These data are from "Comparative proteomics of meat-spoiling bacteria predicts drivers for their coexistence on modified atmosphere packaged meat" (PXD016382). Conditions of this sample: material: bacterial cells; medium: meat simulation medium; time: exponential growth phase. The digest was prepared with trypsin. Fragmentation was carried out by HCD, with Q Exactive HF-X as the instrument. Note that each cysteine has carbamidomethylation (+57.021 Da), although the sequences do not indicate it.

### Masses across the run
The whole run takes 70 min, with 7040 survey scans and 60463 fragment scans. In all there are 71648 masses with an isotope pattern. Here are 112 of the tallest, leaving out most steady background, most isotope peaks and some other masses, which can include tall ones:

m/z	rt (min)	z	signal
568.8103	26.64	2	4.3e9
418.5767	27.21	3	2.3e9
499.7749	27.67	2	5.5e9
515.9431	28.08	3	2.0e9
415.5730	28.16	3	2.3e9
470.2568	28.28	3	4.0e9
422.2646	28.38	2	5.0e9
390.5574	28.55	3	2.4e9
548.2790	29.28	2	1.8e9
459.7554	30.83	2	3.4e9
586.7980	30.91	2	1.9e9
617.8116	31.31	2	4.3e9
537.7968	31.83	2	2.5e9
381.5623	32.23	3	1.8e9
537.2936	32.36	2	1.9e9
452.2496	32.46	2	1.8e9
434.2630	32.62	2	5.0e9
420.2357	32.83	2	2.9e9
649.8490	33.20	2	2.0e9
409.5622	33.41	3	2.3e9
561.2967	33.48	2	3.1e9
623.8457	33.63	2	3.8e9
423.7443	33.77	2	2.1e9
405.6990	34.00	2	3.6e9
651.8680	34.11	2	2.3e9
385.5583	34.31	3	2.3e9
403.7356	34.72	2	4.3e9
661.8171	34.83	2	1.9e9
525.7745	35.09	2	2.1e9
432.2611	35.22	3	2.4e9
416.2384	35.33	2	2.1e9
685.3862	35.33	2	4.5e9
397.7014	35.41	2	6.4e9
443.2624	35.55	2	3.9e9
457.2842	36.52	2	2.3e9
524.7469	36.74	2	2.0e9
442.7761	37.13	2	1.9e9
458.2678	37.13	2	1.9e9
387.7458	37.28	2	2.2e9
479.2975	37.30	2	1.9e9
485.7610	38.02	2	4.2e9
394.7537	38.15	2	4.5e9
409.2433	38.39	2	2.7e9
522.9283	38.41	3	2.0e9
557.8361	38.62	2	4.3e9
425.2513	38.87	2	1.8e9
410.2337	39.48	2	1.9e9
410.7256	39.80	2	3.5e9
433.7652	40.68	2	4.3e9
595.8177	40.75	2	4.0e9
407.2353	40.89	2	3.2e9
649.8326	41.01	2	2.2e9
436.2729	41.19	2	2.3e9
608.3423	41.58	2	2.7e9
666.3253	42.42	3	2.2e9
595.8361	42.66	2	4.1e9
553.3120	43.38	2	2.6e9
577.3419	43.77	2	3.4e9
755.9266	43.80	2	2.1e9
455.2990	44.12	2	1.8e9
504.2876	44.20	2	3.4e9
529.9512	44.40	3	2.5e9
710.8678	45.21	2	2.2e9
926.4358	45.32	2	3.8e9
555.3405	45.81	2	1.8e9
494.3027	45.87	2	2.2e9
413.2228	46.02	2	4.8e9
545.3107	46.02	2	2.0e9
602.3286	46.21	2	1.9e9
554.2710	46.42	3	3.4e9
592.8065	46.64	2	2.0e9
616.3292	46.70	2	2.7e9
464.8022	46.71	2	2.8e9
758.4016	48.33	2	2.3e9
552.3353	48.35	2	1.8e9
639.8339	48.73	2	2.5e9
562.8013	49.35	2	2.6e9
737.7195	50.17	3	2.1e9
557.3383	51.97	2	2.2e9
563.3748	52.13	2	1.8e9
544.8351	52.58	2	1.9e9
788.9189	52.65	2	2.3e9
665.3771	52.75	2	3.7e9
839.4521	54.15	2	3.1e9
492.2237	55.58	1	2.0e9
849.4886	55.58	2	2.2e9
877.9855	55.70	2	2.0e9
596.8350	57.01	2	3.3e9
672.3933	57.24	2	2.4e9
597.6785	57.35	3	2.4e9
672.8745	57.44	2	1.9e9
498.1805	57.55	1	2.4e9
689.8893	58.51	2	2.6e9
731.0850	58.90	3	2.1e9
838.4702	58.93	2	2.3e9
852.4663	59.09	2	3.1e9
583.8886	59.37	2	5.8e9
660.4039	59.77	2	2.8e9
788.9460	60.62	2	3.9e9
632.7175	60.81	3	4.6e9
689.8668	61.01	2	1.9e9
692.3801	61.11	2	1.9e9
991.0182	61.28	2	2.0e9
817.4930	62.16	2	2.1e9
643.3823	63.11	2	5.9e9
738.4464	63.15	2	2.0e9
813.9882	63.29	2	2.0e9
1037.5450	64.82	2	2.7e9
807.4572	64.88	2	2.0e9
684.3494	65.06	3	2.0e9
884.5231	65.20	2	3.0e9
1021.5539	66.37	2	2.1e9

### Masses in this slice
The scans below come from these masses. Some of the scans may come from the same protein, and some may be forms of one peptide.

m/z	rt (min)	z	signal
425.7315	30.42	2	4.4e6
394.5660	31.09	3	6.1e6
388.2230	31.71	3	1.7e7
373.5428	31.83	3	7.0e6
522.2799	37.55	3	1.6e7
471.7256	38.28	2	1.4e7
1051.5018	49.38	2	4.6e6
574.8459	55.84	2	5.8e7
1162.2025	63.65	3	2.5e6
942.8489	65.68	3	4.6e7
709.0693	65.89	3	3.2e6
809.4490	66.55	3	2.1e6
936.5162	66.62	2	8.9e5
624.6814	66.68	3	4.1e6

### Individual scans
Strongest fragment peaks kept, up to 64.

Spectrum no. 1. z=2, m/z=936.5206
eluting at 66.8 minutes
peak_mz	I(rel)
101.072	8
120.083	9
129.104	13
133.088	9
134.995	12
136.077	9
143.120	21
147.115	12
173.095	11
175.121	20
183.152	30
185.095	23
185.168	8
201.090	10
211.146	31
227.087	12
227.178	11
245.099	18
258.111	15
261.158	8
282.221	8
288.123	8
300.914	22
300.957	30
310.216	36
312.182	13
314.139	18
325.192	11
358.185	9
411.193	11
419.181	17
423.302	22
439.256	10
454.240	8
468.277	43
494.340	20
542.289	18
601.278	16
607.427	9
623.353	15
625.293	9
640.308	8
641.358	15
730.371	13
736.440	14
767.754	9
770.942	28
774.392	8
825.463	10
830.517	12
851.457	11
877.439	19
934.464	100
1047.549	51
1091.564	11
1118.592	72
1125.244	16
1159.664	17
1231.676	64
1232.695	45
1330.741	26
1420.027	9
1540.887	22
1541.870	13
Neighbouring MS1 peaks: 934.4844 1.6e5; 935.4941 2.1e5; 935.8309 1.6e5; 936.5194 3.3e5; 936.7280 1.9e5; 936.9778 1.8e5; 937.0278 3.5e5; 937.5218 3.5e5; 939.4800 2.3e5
Possible identities:
  TTEPIVLALGFFDGVHR [99%]
From: Riboflavin biosynthesis protein (CNY62_12475, A0A1D2KQZ9)
Peak identities:
120.083  Imm-F
175.121  y1
183.152  internal PI-CO
185.095  b2-H2O
211.146  internal PI
310.216  internal PIV
312.182  y2
314.139  b3-H2O
411.193  b4-H2O
423.302  internal PIVL
468.277  y4
494.340  internal PIVLA
542.289  b5
607.427  internal PIVLAL
623.353  b6-H2O
641.358  b6
730.371  y6
736.440  b7-H2O
770.942  y14++
877.439  y7
934.464  y8
1047.549  y9
1118.592  y10
1231.676  y11
1330.741  y12
1540.887  y14

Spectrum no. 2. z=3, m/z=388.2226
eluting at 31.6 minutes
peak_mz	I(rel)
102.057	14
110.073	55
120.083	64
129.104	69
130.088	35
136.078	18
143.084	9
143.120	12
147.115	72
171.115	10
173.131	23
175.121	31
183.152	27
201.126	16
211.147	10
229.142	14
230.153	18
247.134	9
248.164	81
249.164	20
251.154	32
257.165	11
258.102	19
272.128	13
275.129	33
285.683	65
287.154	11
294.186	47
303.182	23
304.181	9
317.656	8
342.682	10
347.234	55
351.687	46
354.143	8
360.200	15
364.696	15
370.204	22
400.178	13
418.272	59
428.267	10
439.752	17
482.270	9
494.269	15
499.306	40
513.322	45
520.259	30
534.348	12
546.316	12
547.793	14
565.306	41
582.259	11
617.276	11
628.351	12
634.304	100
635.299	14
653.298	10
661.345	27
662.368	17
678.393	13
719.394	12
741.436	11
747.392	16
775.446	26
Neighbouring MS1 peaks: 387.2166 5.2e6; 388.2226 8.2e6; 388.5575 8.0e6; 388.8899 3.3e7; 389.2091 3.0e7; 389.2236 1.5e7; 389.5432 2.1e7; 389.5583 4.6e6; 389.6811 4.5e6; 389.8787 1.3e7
Possible identities:
  LHHPLAAEFK [99%]
From: Riboflavin biosynthesis protein (CNY62_12475, A0A1D2KQZ9)
Peak identities:
102.057  Imm-E
110.073  Imm-H
120.083  Imm-F
129.104  y1-H2O
130.088  y1-NH3
147.115  y1
251.154  b2
272.128  internal AAE
294.186  y2
370.204  b3-H2O
482.270  internal PLAAE
494.269  y4
565.306  y5
678.393  y6
775.446  y7
Likely co-fragmented peptide: ASEHLDPIQR, 3+, precursor 389.21. Ions: y1 175.121, y2 303.182, y4 513.322, y5 628.351, b6 653.298, y6 741.436

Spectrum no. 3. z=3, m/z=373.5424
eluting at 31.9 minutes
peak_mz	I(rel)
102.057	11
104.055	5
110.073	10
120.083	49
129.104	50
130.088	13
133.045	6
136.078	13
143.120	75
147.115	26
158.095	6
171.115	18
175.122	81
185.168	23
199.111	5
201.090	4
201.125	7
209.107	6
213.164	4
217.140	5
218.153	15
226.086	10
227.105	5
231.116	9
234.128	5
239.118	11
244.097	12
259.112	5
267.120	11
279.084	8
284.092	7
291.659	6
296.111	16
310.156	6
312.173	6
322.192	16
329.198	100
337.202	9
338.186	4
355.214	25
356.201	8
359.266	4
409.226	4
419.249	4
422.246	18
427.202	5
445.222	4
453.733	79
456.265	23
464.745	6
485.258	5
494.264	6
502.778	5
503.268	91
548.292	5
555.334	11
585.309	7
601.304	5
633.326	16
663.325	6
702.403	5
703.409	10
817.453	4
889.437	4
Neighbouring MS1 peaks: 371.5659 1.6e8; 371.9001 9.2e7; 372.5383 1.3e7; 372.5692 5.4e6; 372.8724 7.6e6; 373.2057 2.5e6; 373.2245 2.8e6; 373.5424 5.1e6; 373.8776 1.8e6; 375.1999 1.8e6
Possible identities:
  IVSRDEIMR [99%]
From: DNA-binding response regulator (CNY62_09305, A0A291C1E7)
Peak identities:
102.057  Imm-E
104.055  Imm-M
158.095  y1-NH3
175.122  y1
185.168  a2
213.164  b2
419.249  y3
445.222  y7-NH3++
453.733  y7++
494.264  y8-H2O++
503.268  y8++
548.292  y4
663.325  y5
889.437  y7-NH3
Likely co-fragmented peptide: AVENFVTHAK, 3+, precursor 372.54. Ions: y1 147.115, b2 171.115, y2 218.153, y3 355.214, y4 456.265, y5 555.334, y6 702.403

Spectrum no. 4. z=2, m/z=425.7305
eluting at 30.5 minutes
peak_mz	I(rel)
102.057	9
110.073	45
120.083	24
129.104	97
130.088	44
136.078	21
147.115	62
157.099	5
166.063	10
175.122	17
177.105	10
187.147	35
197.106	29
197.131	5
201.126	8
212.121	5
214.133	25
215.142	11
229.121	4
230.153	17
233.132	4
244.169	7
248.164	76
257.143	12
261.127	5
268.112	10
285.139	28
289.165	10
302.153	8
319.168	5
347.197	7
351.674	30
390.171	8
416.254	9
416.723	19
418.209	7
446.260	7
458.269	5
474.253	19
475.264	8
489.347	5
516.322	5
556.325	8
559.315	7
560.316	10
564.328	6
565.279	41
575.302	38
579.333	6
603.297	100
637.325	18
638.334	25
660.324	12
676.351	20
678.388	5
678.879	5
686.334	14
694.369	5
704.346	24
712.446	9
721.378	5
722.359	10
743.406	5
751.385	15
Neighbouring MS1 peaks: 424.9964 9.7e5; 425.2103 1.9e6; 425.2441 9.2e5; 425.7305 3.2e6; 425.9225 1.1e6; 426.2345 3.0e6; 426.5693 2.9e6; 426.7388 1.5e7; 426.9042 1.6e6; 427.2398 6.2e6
Possible identities:
  GRPYETK [85%]
From: Riboflavin biosynthesis protein (CNY62_12475, A0A1D2KQZ9)
Peak identities:
102.057  Imm-E
129.104  y1-H2O
130.088  y1-NH3
136.078  Imm-Y
147.115  y1
197.106  b2-NH3
214.133  b2
230.153  y2-H2O
233.132  internal PY-CO
248.164  y2
261.127  internal PY
302.153  b5++
319.168  y5++
390.171  internal PYE
416.723  p-H2O++
446.260  a4
474.253  b4
575.302  a5
603.297  b5
637.325  y5
676.351  a6
686.334  b6-H2O
704.346  b6

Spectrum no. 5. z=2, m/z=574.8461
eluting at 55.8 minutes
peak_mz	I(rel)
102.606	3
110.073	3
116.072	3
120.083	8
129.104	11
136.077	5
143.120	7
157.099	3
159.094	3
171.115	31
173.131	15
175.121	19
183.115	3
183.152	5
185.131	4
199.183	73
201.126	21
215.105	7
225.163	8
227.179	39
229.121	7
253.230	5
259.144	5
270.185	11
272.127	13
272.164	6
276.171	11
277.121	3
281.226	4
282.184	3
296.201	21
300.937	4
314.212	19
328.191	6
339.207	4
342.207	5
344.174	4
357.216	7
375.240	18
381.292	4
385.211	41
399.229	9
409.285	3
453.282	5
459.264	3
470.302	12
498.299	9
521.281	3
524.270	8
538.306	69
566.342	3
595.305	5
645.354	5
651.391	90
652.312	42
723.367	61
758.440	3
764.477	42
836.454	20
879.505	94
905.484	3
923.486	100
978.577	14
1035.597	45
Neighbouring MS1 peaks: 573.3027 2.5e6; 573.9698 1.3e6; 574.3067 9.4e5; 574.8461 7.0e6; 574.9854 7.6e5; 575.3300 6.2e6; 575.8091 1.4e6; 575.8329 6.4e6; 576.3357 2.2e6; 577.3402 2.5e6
Possible identities:
  LGVDILYVTR [99%]
From: Riboflavin biosynthesis protein (CNY62_12475, A0A1D2KQZ9)
Peak identities:
129.104  internal GV-CO
136.077  Imm-Y
143.120  a2
157.099  internal GV
171.115  b2
173.131  internal VT-CO
175.121  y1
183.115  internal VT-H2O
199.183  internal IL-CO
201.126  internal VT
215.105  internal VD
227.179  internal IL
229.121  internal DI
259.144  y2-NH3
270.185  b3
272.127  internal GVD
276.171  y2
328.191  internal VDI
342.207  internal DIL
357.216  a4
375.240  y3
385.211  b4
470.302  a5
498.299  b5
521.281  y4-NH3
538.306  y4
651.391  y5
764.477  y6
879.505  y7
978.577  y8
1035.597  y9

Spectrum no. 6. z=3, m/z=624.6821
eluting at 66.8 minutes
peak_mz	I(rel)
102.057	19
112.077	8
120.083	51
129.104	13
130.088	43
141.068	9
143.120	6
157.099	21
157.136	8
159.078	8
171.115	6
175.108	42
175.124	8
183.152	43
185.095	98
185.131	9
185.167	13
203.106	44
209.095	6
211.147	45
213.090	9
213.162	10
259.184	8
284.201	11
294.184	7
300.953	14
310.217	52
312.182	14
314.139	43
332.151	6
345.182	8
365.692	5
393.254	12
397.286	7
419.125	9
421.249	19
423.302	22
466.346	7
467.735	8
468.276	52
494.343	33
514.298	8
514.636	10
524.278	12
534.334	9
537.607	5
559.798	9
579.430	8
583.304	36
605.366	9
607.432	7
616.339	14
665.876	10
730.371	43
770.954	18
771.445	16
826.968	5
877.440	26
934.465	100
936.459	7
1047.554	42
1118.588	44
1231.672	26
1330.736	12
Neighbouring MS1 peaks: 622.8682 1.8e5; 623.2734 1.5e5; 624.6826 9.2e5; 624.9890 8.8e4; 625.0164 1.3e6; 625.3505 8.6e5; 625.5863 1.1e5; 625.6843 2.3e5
The same neutral mass as scan 1, at another charge and at about the same time. The peaks in common include scan 1's y6, y7, y8, y9, y10, y11, y12 and y14++.
Possible identities:
  TTEPIVLALGFFDGVHR [99%]
From: Riboflavin biosynthesis protein (CNY62_12475, A0A1D2KQZ9)
Peak identities:
102.057  Imm-E
120.083  Imm-F
129.104  internal GV-CO
143.120  internal LG-CO
157.099  internal GV
157.136  internal LA-CO
171.115  internal LG
175.108  a2
175.124  y1
183.152  internal PI-CO
185.095  b2-H2O
185.131  internal LA
185.167  internal IV-CO
203.106  b2
211.147  internal PI
213.162  internal IV
284.201  internal VLA
310.217  internal PIV
312.182  y2
314.139  b3-H2O
332.151  b3
365.692  y6++
397.286  internal IVLA
423.302  internal PIVL
467.735  y8++
468.276  y4
494.343  internal PIVLA
514.298  y14+++
514.636  y14+++ 13C
524.278  y9++
559.798  y10++
583.304  y5
616.339  y11++
665.876  y12++
730.371  y6
770.954  y14++
877.440  y7
934.465  y8
1047.554  y9
1118.588  y10
1231.672  y11
1330.736  y12

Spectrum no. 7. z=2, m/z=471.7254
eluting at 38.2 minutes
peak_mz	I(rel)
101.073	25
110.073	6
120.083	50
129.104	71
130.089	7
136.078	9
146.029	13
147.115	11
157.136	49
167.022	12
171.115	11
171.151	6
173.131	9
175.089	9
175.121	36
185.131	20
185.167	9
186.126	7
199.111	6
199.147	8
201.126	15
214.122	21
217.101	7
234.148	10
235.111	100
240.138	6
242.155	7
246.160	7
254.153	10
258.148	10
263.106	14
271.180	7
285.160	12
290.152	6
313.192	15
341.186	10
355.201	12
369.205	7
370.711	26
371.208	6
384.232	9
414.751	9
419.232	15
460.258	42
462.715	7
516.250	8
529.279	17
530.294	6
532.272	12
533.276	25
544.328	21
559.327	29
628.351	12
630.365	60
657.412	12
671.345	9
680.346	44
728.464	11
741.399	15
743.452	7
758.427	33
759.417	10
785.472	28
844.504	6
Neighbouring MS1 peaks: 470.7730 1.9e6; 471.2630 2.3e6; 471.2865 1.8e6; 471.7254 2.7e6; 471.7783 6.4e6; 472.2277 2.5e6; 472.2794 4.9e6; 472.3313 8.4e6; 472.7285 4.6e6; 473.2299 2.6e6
Possible identities:
  DFFNGQSK [90%]
From: Riboflavin biosynthesis protein (CNY62_12475, A0A1D2KQZ9)
Peak identities:
101.073  Imm-Q
120.083  Imm-F
129.104  y1-H2O
130.089  y1-NH3
147.115  y1
234.148  y2
235.111  a2
263.106  b2
419.232  y4
516.250  y5-NH3
533.276  y5
680.346  y6
Likely co-fragmented peptide: ALQAVGLDR, 2+, precursor 471.78. Ions: y1 175.121, b2 185.131, y2 290.152, b3 313.192, b4 384.232, y4 460.258, y5 559.327, y6 630.365, y7 758.427

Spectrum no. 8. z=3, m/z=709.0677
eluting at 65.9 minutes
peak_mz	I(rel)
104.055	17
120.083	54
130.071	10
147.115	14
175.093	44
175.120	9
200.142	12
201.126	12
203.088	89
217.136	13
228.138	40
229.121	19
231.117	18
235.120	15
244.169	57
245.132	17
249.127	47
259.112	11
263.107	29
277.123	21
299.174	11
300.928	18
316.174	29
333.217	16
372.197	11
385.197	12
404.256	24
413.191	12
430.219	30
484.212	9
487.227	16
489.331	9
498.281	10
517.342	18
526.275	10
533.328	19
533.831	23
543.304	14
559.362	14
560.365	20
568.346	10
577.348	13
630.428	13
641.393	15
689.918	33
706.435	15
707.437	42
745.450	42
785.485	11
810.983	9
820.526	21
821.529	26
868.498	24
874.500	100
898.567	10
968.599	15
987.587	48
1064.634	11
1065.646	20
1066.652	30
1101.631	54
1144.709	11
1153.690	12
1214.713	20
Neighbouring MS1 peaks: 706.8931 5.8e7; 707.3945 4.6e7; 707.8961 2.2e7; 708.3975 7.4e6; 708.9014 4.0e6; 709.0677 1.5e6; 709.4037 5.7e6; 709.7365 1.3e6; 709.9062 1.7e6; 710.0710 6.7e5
Possible identities:
  EFLDIEPHFVILDVTLPK [99%]
From: DNA-binding response regulator (CNY62_09305, A0A291C1E7)
Peak identities:
120.083  Imm-F
147.115  y1
244.169  y2
249.127  a2
259.112  b2-H2O
277.123  b2
372.197  b3-H2O
487.227  b4-H2O
641.393  y11++
689.918  y12++
707.437  internal PHFVIL
785.485  y7
810.983  y14++
868.498  y15++
898.567  y8
1144.709  y10
Likely co-fragmented peptide: MALNIEDIIASVK, 2+, precursor 708.90. Ions: b2 203.088, b3 316.174, y3 333.217, y4 404.256, b4 430.219, y5 517.342, b5 543.304, y6 630.428, y7 745.450, y8 874.500, y9 987.587, y10 1101.631, y11 1214.713

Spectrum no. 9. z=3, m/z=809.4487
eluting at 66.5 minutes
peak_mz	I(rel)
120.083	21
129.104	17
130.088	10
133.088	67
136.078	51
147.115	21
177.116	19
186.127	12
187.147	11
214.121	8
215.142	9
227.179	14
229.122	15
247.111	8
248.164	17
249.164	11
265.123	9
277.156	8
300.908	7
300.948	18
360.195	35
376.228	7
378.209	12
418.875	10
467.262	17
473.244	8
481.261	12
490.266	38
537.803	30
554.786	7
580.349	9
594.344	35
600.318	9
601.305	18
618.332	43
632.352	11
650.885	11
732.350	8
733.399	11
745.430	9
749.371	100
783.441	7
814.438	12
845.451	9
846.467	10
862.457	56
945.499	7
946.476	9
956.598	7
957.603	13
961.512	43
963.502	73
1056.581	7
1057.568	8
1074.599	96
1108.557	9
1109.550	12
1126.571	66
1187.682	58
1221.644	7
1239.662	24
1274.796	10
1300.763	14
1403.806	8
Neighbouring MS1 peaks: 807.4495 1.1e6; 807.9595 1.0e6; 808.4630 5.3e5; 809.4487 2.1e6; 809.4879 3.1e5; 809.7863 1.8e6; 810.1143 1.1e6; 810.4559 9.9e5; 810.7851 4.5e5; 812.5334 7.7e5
Possible identities:
  IDLTKNEFLILYTLMQNQTK [99%]
From: DNA-binding response regulator (CNY62_09305, A0A291C1E7)
Peak identities:
120.083  Imm-F
129.104  y1-H2O
130.088  y1-NH3
136.078  Imm-Y
147.115  y1
187.147  internal LT-CO
215.142  internal LT
227.179  internal LI
229.122  b2
247.111  internal YT-H2O
248.164  y2
249.164  internal LY-CO
265.123  internal YT
277.156  internal LY
360.195  internal LYT-H2O
376.228  y3
378.209  internal LYT
473.244  y4-NH3
481.261  b8++
490.266  y4
537.803  b9++
554.786  y9-H2O++
594.344  b10++
600.318  y5-H2O
601.305  y5-NH3
618.332  y5
650.885  b11++
732.350  y6-NH3
749.371  y6
814.438  b7
862.457  y7
945.499  y8-H2O
946.476  y8-NH3
961.512  b8
963.502  y8
1056.581  b9-H2O
1057.568  b9-NH3
1074.599  b9
1108.557  y9-H2O
1109.550  y9-NH3
1126.571  y9
1187.682  b10
1221.644  y10-H2O
1239.662  y10
1300.763  b11

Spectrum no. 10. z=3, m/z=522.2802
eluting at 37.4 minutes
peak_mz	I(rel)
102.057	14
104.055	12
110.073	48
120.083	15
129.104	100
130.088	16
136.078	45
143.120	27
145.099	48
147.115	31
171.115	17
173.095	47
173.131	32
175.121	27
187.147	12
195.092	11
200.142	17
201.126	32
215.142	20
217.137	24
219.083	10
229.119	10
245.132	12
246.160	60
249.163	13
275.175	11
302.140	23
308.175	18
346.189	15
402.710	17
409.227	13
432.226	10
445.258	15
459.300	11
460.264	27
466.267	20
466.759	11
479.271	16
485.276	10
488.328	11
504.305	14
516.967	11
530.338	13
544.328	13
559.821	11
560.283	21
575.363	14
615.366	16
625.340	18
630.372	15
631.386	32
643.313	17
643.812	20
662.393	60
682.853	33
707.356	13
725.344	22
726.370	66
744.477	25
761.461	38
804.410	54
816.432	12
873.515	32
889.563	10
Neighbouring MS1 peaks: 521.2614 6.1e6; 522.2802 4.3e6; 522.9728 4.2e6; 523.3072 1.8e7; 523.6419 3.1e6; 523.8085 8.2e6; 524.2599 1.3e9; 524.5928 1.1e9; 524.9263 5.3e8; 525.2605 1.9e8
Possible identities:
  LSDMNDKVSSTVIR [99%]
From: Riboflavin biosynthesis protein (CNY62_12475, A0A1D2KQZ9)
Peak identities:
104.055  Imm-M
173.131  a2
175.121  y1
201.126  b2
488.328  y4
559.821  y10++
575.363  y5
625.340  y11++
662.393  y6
682.853  y12++
726.370  y13++
761.461  y7
889.563  y8
Likely co-fragmented peptide: GIEQAVVGNR, 2+, precursor 521.79. Ions: b2 171.115, y3 346.189, y4 445.258, y5 544.328, y6 615.366

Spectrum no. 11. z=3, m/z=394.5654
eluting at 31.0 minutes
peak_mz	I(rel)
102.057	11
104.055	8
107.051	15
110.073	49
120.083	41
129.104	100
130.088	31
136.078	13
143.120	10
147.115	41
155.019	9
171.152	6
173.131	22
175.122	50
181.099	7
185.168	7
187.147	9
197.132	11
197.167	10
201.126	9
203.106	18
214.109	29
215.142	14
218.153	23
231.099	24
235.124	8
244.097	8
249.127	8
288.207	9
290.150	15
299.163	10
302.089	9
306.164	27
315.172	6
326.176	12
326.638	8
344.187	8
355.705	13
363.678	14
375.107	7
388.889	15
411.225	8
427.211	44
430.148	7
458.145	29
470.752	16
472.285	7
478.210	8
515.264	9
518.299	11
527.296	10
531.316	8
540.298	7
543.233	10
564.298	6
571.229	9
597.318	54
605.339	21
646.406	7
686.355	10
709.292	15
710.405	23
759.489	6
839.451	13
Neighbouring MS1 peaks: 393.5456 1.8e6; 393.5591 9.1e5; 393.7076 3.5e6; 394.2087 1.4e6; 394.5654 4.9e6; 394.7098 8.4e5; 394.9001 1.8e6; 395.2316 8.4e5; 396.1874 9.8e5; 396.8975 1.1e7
Possible identities:
  KLTEIGIHDR [99%]
From: DNA-binding response regulator (CNY62_09305, A0A291C1E7)
Peak identities:
102.057  Imm-E
110.073  Imm-H
175.122  y1
214.109  y3++
290.150  y2
299.163  y5++
326.176  internal LTE-H2O
344.187  internal LTE
355.705  y6++
388.889  p-NH3+++
411.225  y7-H2O++
427.211  y3
470.752  y8++
472.285  b4
527.296  y9++
540.298  y4
597.318  y5
710.405  y6
839.451  y7

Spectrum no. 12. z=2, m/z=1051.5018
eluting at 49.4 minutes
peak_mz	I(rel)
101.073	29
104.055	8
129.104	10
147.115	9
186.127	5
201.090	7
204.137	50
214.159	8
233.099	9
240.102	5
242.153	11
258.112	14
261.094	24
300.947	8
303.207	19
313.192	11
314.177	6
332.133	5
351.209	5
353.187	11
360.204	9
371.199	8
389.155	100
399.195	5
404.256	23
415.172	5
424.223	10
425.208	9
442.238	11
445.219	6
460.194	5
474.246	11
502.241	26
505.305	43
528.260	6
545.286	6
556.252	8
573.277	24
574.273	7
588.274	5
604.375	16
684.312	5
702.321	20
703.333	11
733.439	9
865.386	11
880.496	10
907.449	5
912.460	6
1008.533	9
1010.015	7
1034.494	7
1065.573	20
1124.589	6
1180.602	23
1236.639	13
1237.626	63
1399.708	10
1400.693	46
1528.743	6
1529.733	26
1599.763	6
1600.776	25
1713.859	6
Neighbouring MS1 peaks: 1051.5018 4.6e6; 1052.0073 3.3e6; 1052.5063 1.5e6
Possible identities:
  MEQLAEYGN[Deamidated]GQFEVTTVGK [99%]
From: Riboflavin biosynthesis protein (CNY62_12475, A0A1D2KQZ9)
Peak identities:
101.073  Imm-Q
104.055  Imm-M
129.104  y1-H2O
147.115  y1
186.127  y2-H2O
201.090  internal AE
204.137  y2
214.159  internal QL-CO
233.099  a2
240.102  internal EQ-H2O
242.153  internal QL
258.112  internal EQ
261.094  b2
303.207  y3
313.192  internal QLA
314.177  internal LAE
353.187  internal EQL-H2O
371.199  internal EQL
389.155  b3
404.256  y4
442.238  internal EQLA
474.246  a4
502.241  b4
505.305  y5
545.286  a5
556.252  b5-NH3
573.277  b5
604.375  y6
684.312  b6-H2O
702.321  b6
865.386  b7
880.496  y8
912.460  y17-H2O++
1065.573  y10
1180.602  y11
1237.626  y12
1400.693  y13
1529.733  y14
1600.776  y15
1713.859  y16

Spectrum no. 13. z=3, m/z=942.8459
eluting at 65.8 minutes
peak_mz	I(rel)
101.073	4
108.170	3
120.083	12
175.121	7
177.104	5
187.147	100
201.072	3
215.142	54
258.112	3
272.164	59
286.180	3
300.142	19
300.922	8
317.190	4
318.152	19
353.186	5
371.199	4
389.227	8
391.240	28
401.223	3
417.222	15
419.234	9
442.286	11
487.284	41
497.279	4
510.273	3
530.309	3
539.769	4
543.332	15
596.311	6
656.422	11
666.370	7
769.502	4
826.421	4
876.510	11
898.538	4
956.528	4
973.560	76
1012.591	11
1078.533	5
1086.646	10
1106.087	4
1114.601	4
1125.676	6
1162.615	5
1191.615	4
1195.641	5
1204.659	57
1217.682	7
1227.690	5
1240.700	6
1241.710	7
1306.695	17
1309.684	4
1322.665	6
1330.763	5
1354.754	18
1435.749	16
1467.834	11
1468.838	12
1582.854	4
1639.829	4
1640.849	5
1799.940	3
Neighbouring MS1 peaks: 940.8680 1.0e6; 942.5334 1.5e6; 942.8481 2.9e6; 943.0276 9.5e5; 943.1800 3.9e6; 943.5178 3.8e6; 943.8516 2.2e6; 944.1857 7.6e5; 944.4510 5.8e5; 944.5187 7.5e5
Possible identities:
  TIGFPTANILTDHDLMLPPIGVYATR [90%]
From: Riboflavin biosynthesis protein (CNY62_12475, A0A1D2KQZ9)
Peak identities:
120.083  Imm-F
175.121  y1
187.147  a2
215.142  b2
272.164  b3
391.240  a4
401.223  b4-H2O
419.234  b4
487.284  y9++
497.279  internal PTANI
510.273  y4
666.370  y6
876.510  y8
956.528  y9-NH3
973.560  y9
1086.646  y10
1195.641  y22-H2O++
1204.659  y22++
1217.682  y11
1306.695  y24++
1330.763  y12
1582.854  y14
Likely co-fragmented peptide: MSVVINDLNEIITGPLR, 2+, precursor 942.53. Ions: b3 318.152, b4 417.222, y4 442.286, b5 530.309, y5 543.332, y6 656.422, y7 769.502, y9 1012.591, y10 1125.676, y11 1240.700, y12 1354.754, y13 1467.834

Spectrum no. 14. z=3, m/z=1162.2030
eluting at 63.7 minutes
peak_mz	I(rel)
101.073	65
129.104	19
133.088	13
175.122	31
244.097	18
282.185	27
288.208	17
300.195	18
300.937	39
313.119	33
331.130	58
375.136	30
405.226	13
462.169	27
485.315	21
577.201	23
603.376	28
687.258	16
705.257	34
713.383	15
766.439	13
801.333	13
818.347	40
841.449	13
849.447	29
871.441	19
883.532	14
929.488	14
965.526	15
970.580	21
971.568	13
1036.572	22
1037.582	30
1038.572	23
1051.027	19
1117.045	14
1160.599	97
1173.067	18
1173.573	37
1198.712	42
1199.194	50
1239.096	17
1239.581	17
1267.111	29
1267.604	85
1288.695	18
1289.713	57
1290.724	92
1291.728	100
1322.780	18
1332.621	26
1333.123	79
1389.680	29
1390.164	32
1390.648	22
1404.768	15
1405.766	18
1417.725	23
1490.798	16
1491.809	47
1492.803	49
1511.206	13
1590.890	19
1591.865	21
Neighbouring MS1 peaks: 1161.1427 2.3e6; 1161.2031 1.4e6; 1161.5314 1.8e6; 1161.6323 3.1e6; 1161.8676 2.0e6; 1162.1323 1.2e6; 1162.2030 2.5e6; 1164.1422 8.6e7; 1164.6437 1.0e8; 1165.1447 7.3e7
Possible identities:
  DSQMDQIMGMN[Deamidated]MGADYYIEKPVDMDILMAR picked at isotope +2 [60%]
  DSQMDQIMGMNMGADYYIEKPVDMDILMAR picked at isotope +3 [30%]
From: DNA-binding response regulator (CNY62_09305, A0A291C1E7)
Peak identities, taking the likeliest candidate:
101.073  Imm-Q
175.122  y1
244.097  internal GAD
313.119  b3-H2O
331.130  b3
375.136  internal QMD
462.169  b4
577.201  b5
603.376  y5
687.258  b6-H2O
705.257  b6
818.347  b7
849.447  y7
1160.599  y10
1173.573  y20++
1267.604  y22++
1288.695  y11
1333.123  y23++
1511.206  y26++

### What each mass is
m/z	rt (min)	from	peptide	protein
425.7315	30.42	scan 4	GRPYETK	Riboflavin biosynthesis protein (A0A1D2KQZ9)
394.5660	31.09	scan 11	KLTEIGIHDR	DNA-binding response regulator (A0A291C1E7)
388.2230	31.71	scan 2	LHHPLAAEFK	Riboflavin biosynthesis protein (A0A1D2KQZ9)
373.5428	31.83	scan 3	IVSRDEIMR	DNA-binding response regulator (A0A291C1E7)
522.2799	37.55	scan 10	LSDMNDKVSSTVIR	Riboflavin biosynthesis protein (A0A1D2KQZ9)
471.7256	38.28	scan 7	DFFNGQSK	Riboflavin biosynthesis protein (A0A1D2KQZ9)
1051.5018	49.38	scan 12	MEQLAEYGN[Deamidated]GQFEVTTVGK	Riboflavin biosynthesis protein (A0A1D2KQZ9)
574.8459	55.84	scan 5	LGVDILYVTR	Riboflavin biosynthesis protein (A0A1D2KQZ9)
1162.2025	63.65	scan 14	DSQMDQIMGMN[Deamidated]MGADYYIEKPVDMDILMAR picked at isotope +2 (uncertain)	DNA-binding response regulator (A0A291C1E7)
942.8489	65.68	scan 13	TIGFPTANILTDHDLMLPPIGVYATR	Riboflavin biosynthesis protein (A0A1D2KQZ9)
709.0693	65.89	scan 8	EFLDIEPHFVILDVTLPK	DNA-binding response regulator (A0A291C1E7)
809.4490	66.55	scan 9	IDLTKNEFLILYTLMQNQTK	DNA-binding response regulator (A0A291C1E7)
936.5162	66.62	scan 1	TTEPIVLALGFFDGVHR	Riboflavin biosynthesis protein (A0A1D2KQZ9)
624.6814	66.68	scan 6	TTEPIVLALGFFDGVHR	Riboflavin biosynthesis protein (A0A1D2KQZ9)

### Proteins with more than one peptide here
- Scans 1, 2, 4, 5, 6, 7, 10, 12 and 13: 8 peptides of Riboflavin biosynthesis protein (CNY62_12475, A0A1D2KQZ9). These scans cover residues 6-32, 88-97, 139-171, 187-193, 205-230 and 307-314 of its 316 residues.
- Scans 3, 8, 9, 11 and 14: 5 peptides of DNA-binding response regulator (CNY62_09305, A0A291C1E7). These scans cover residues 40-57, 82-111, 152-180 and 204-213 of its 225 residues.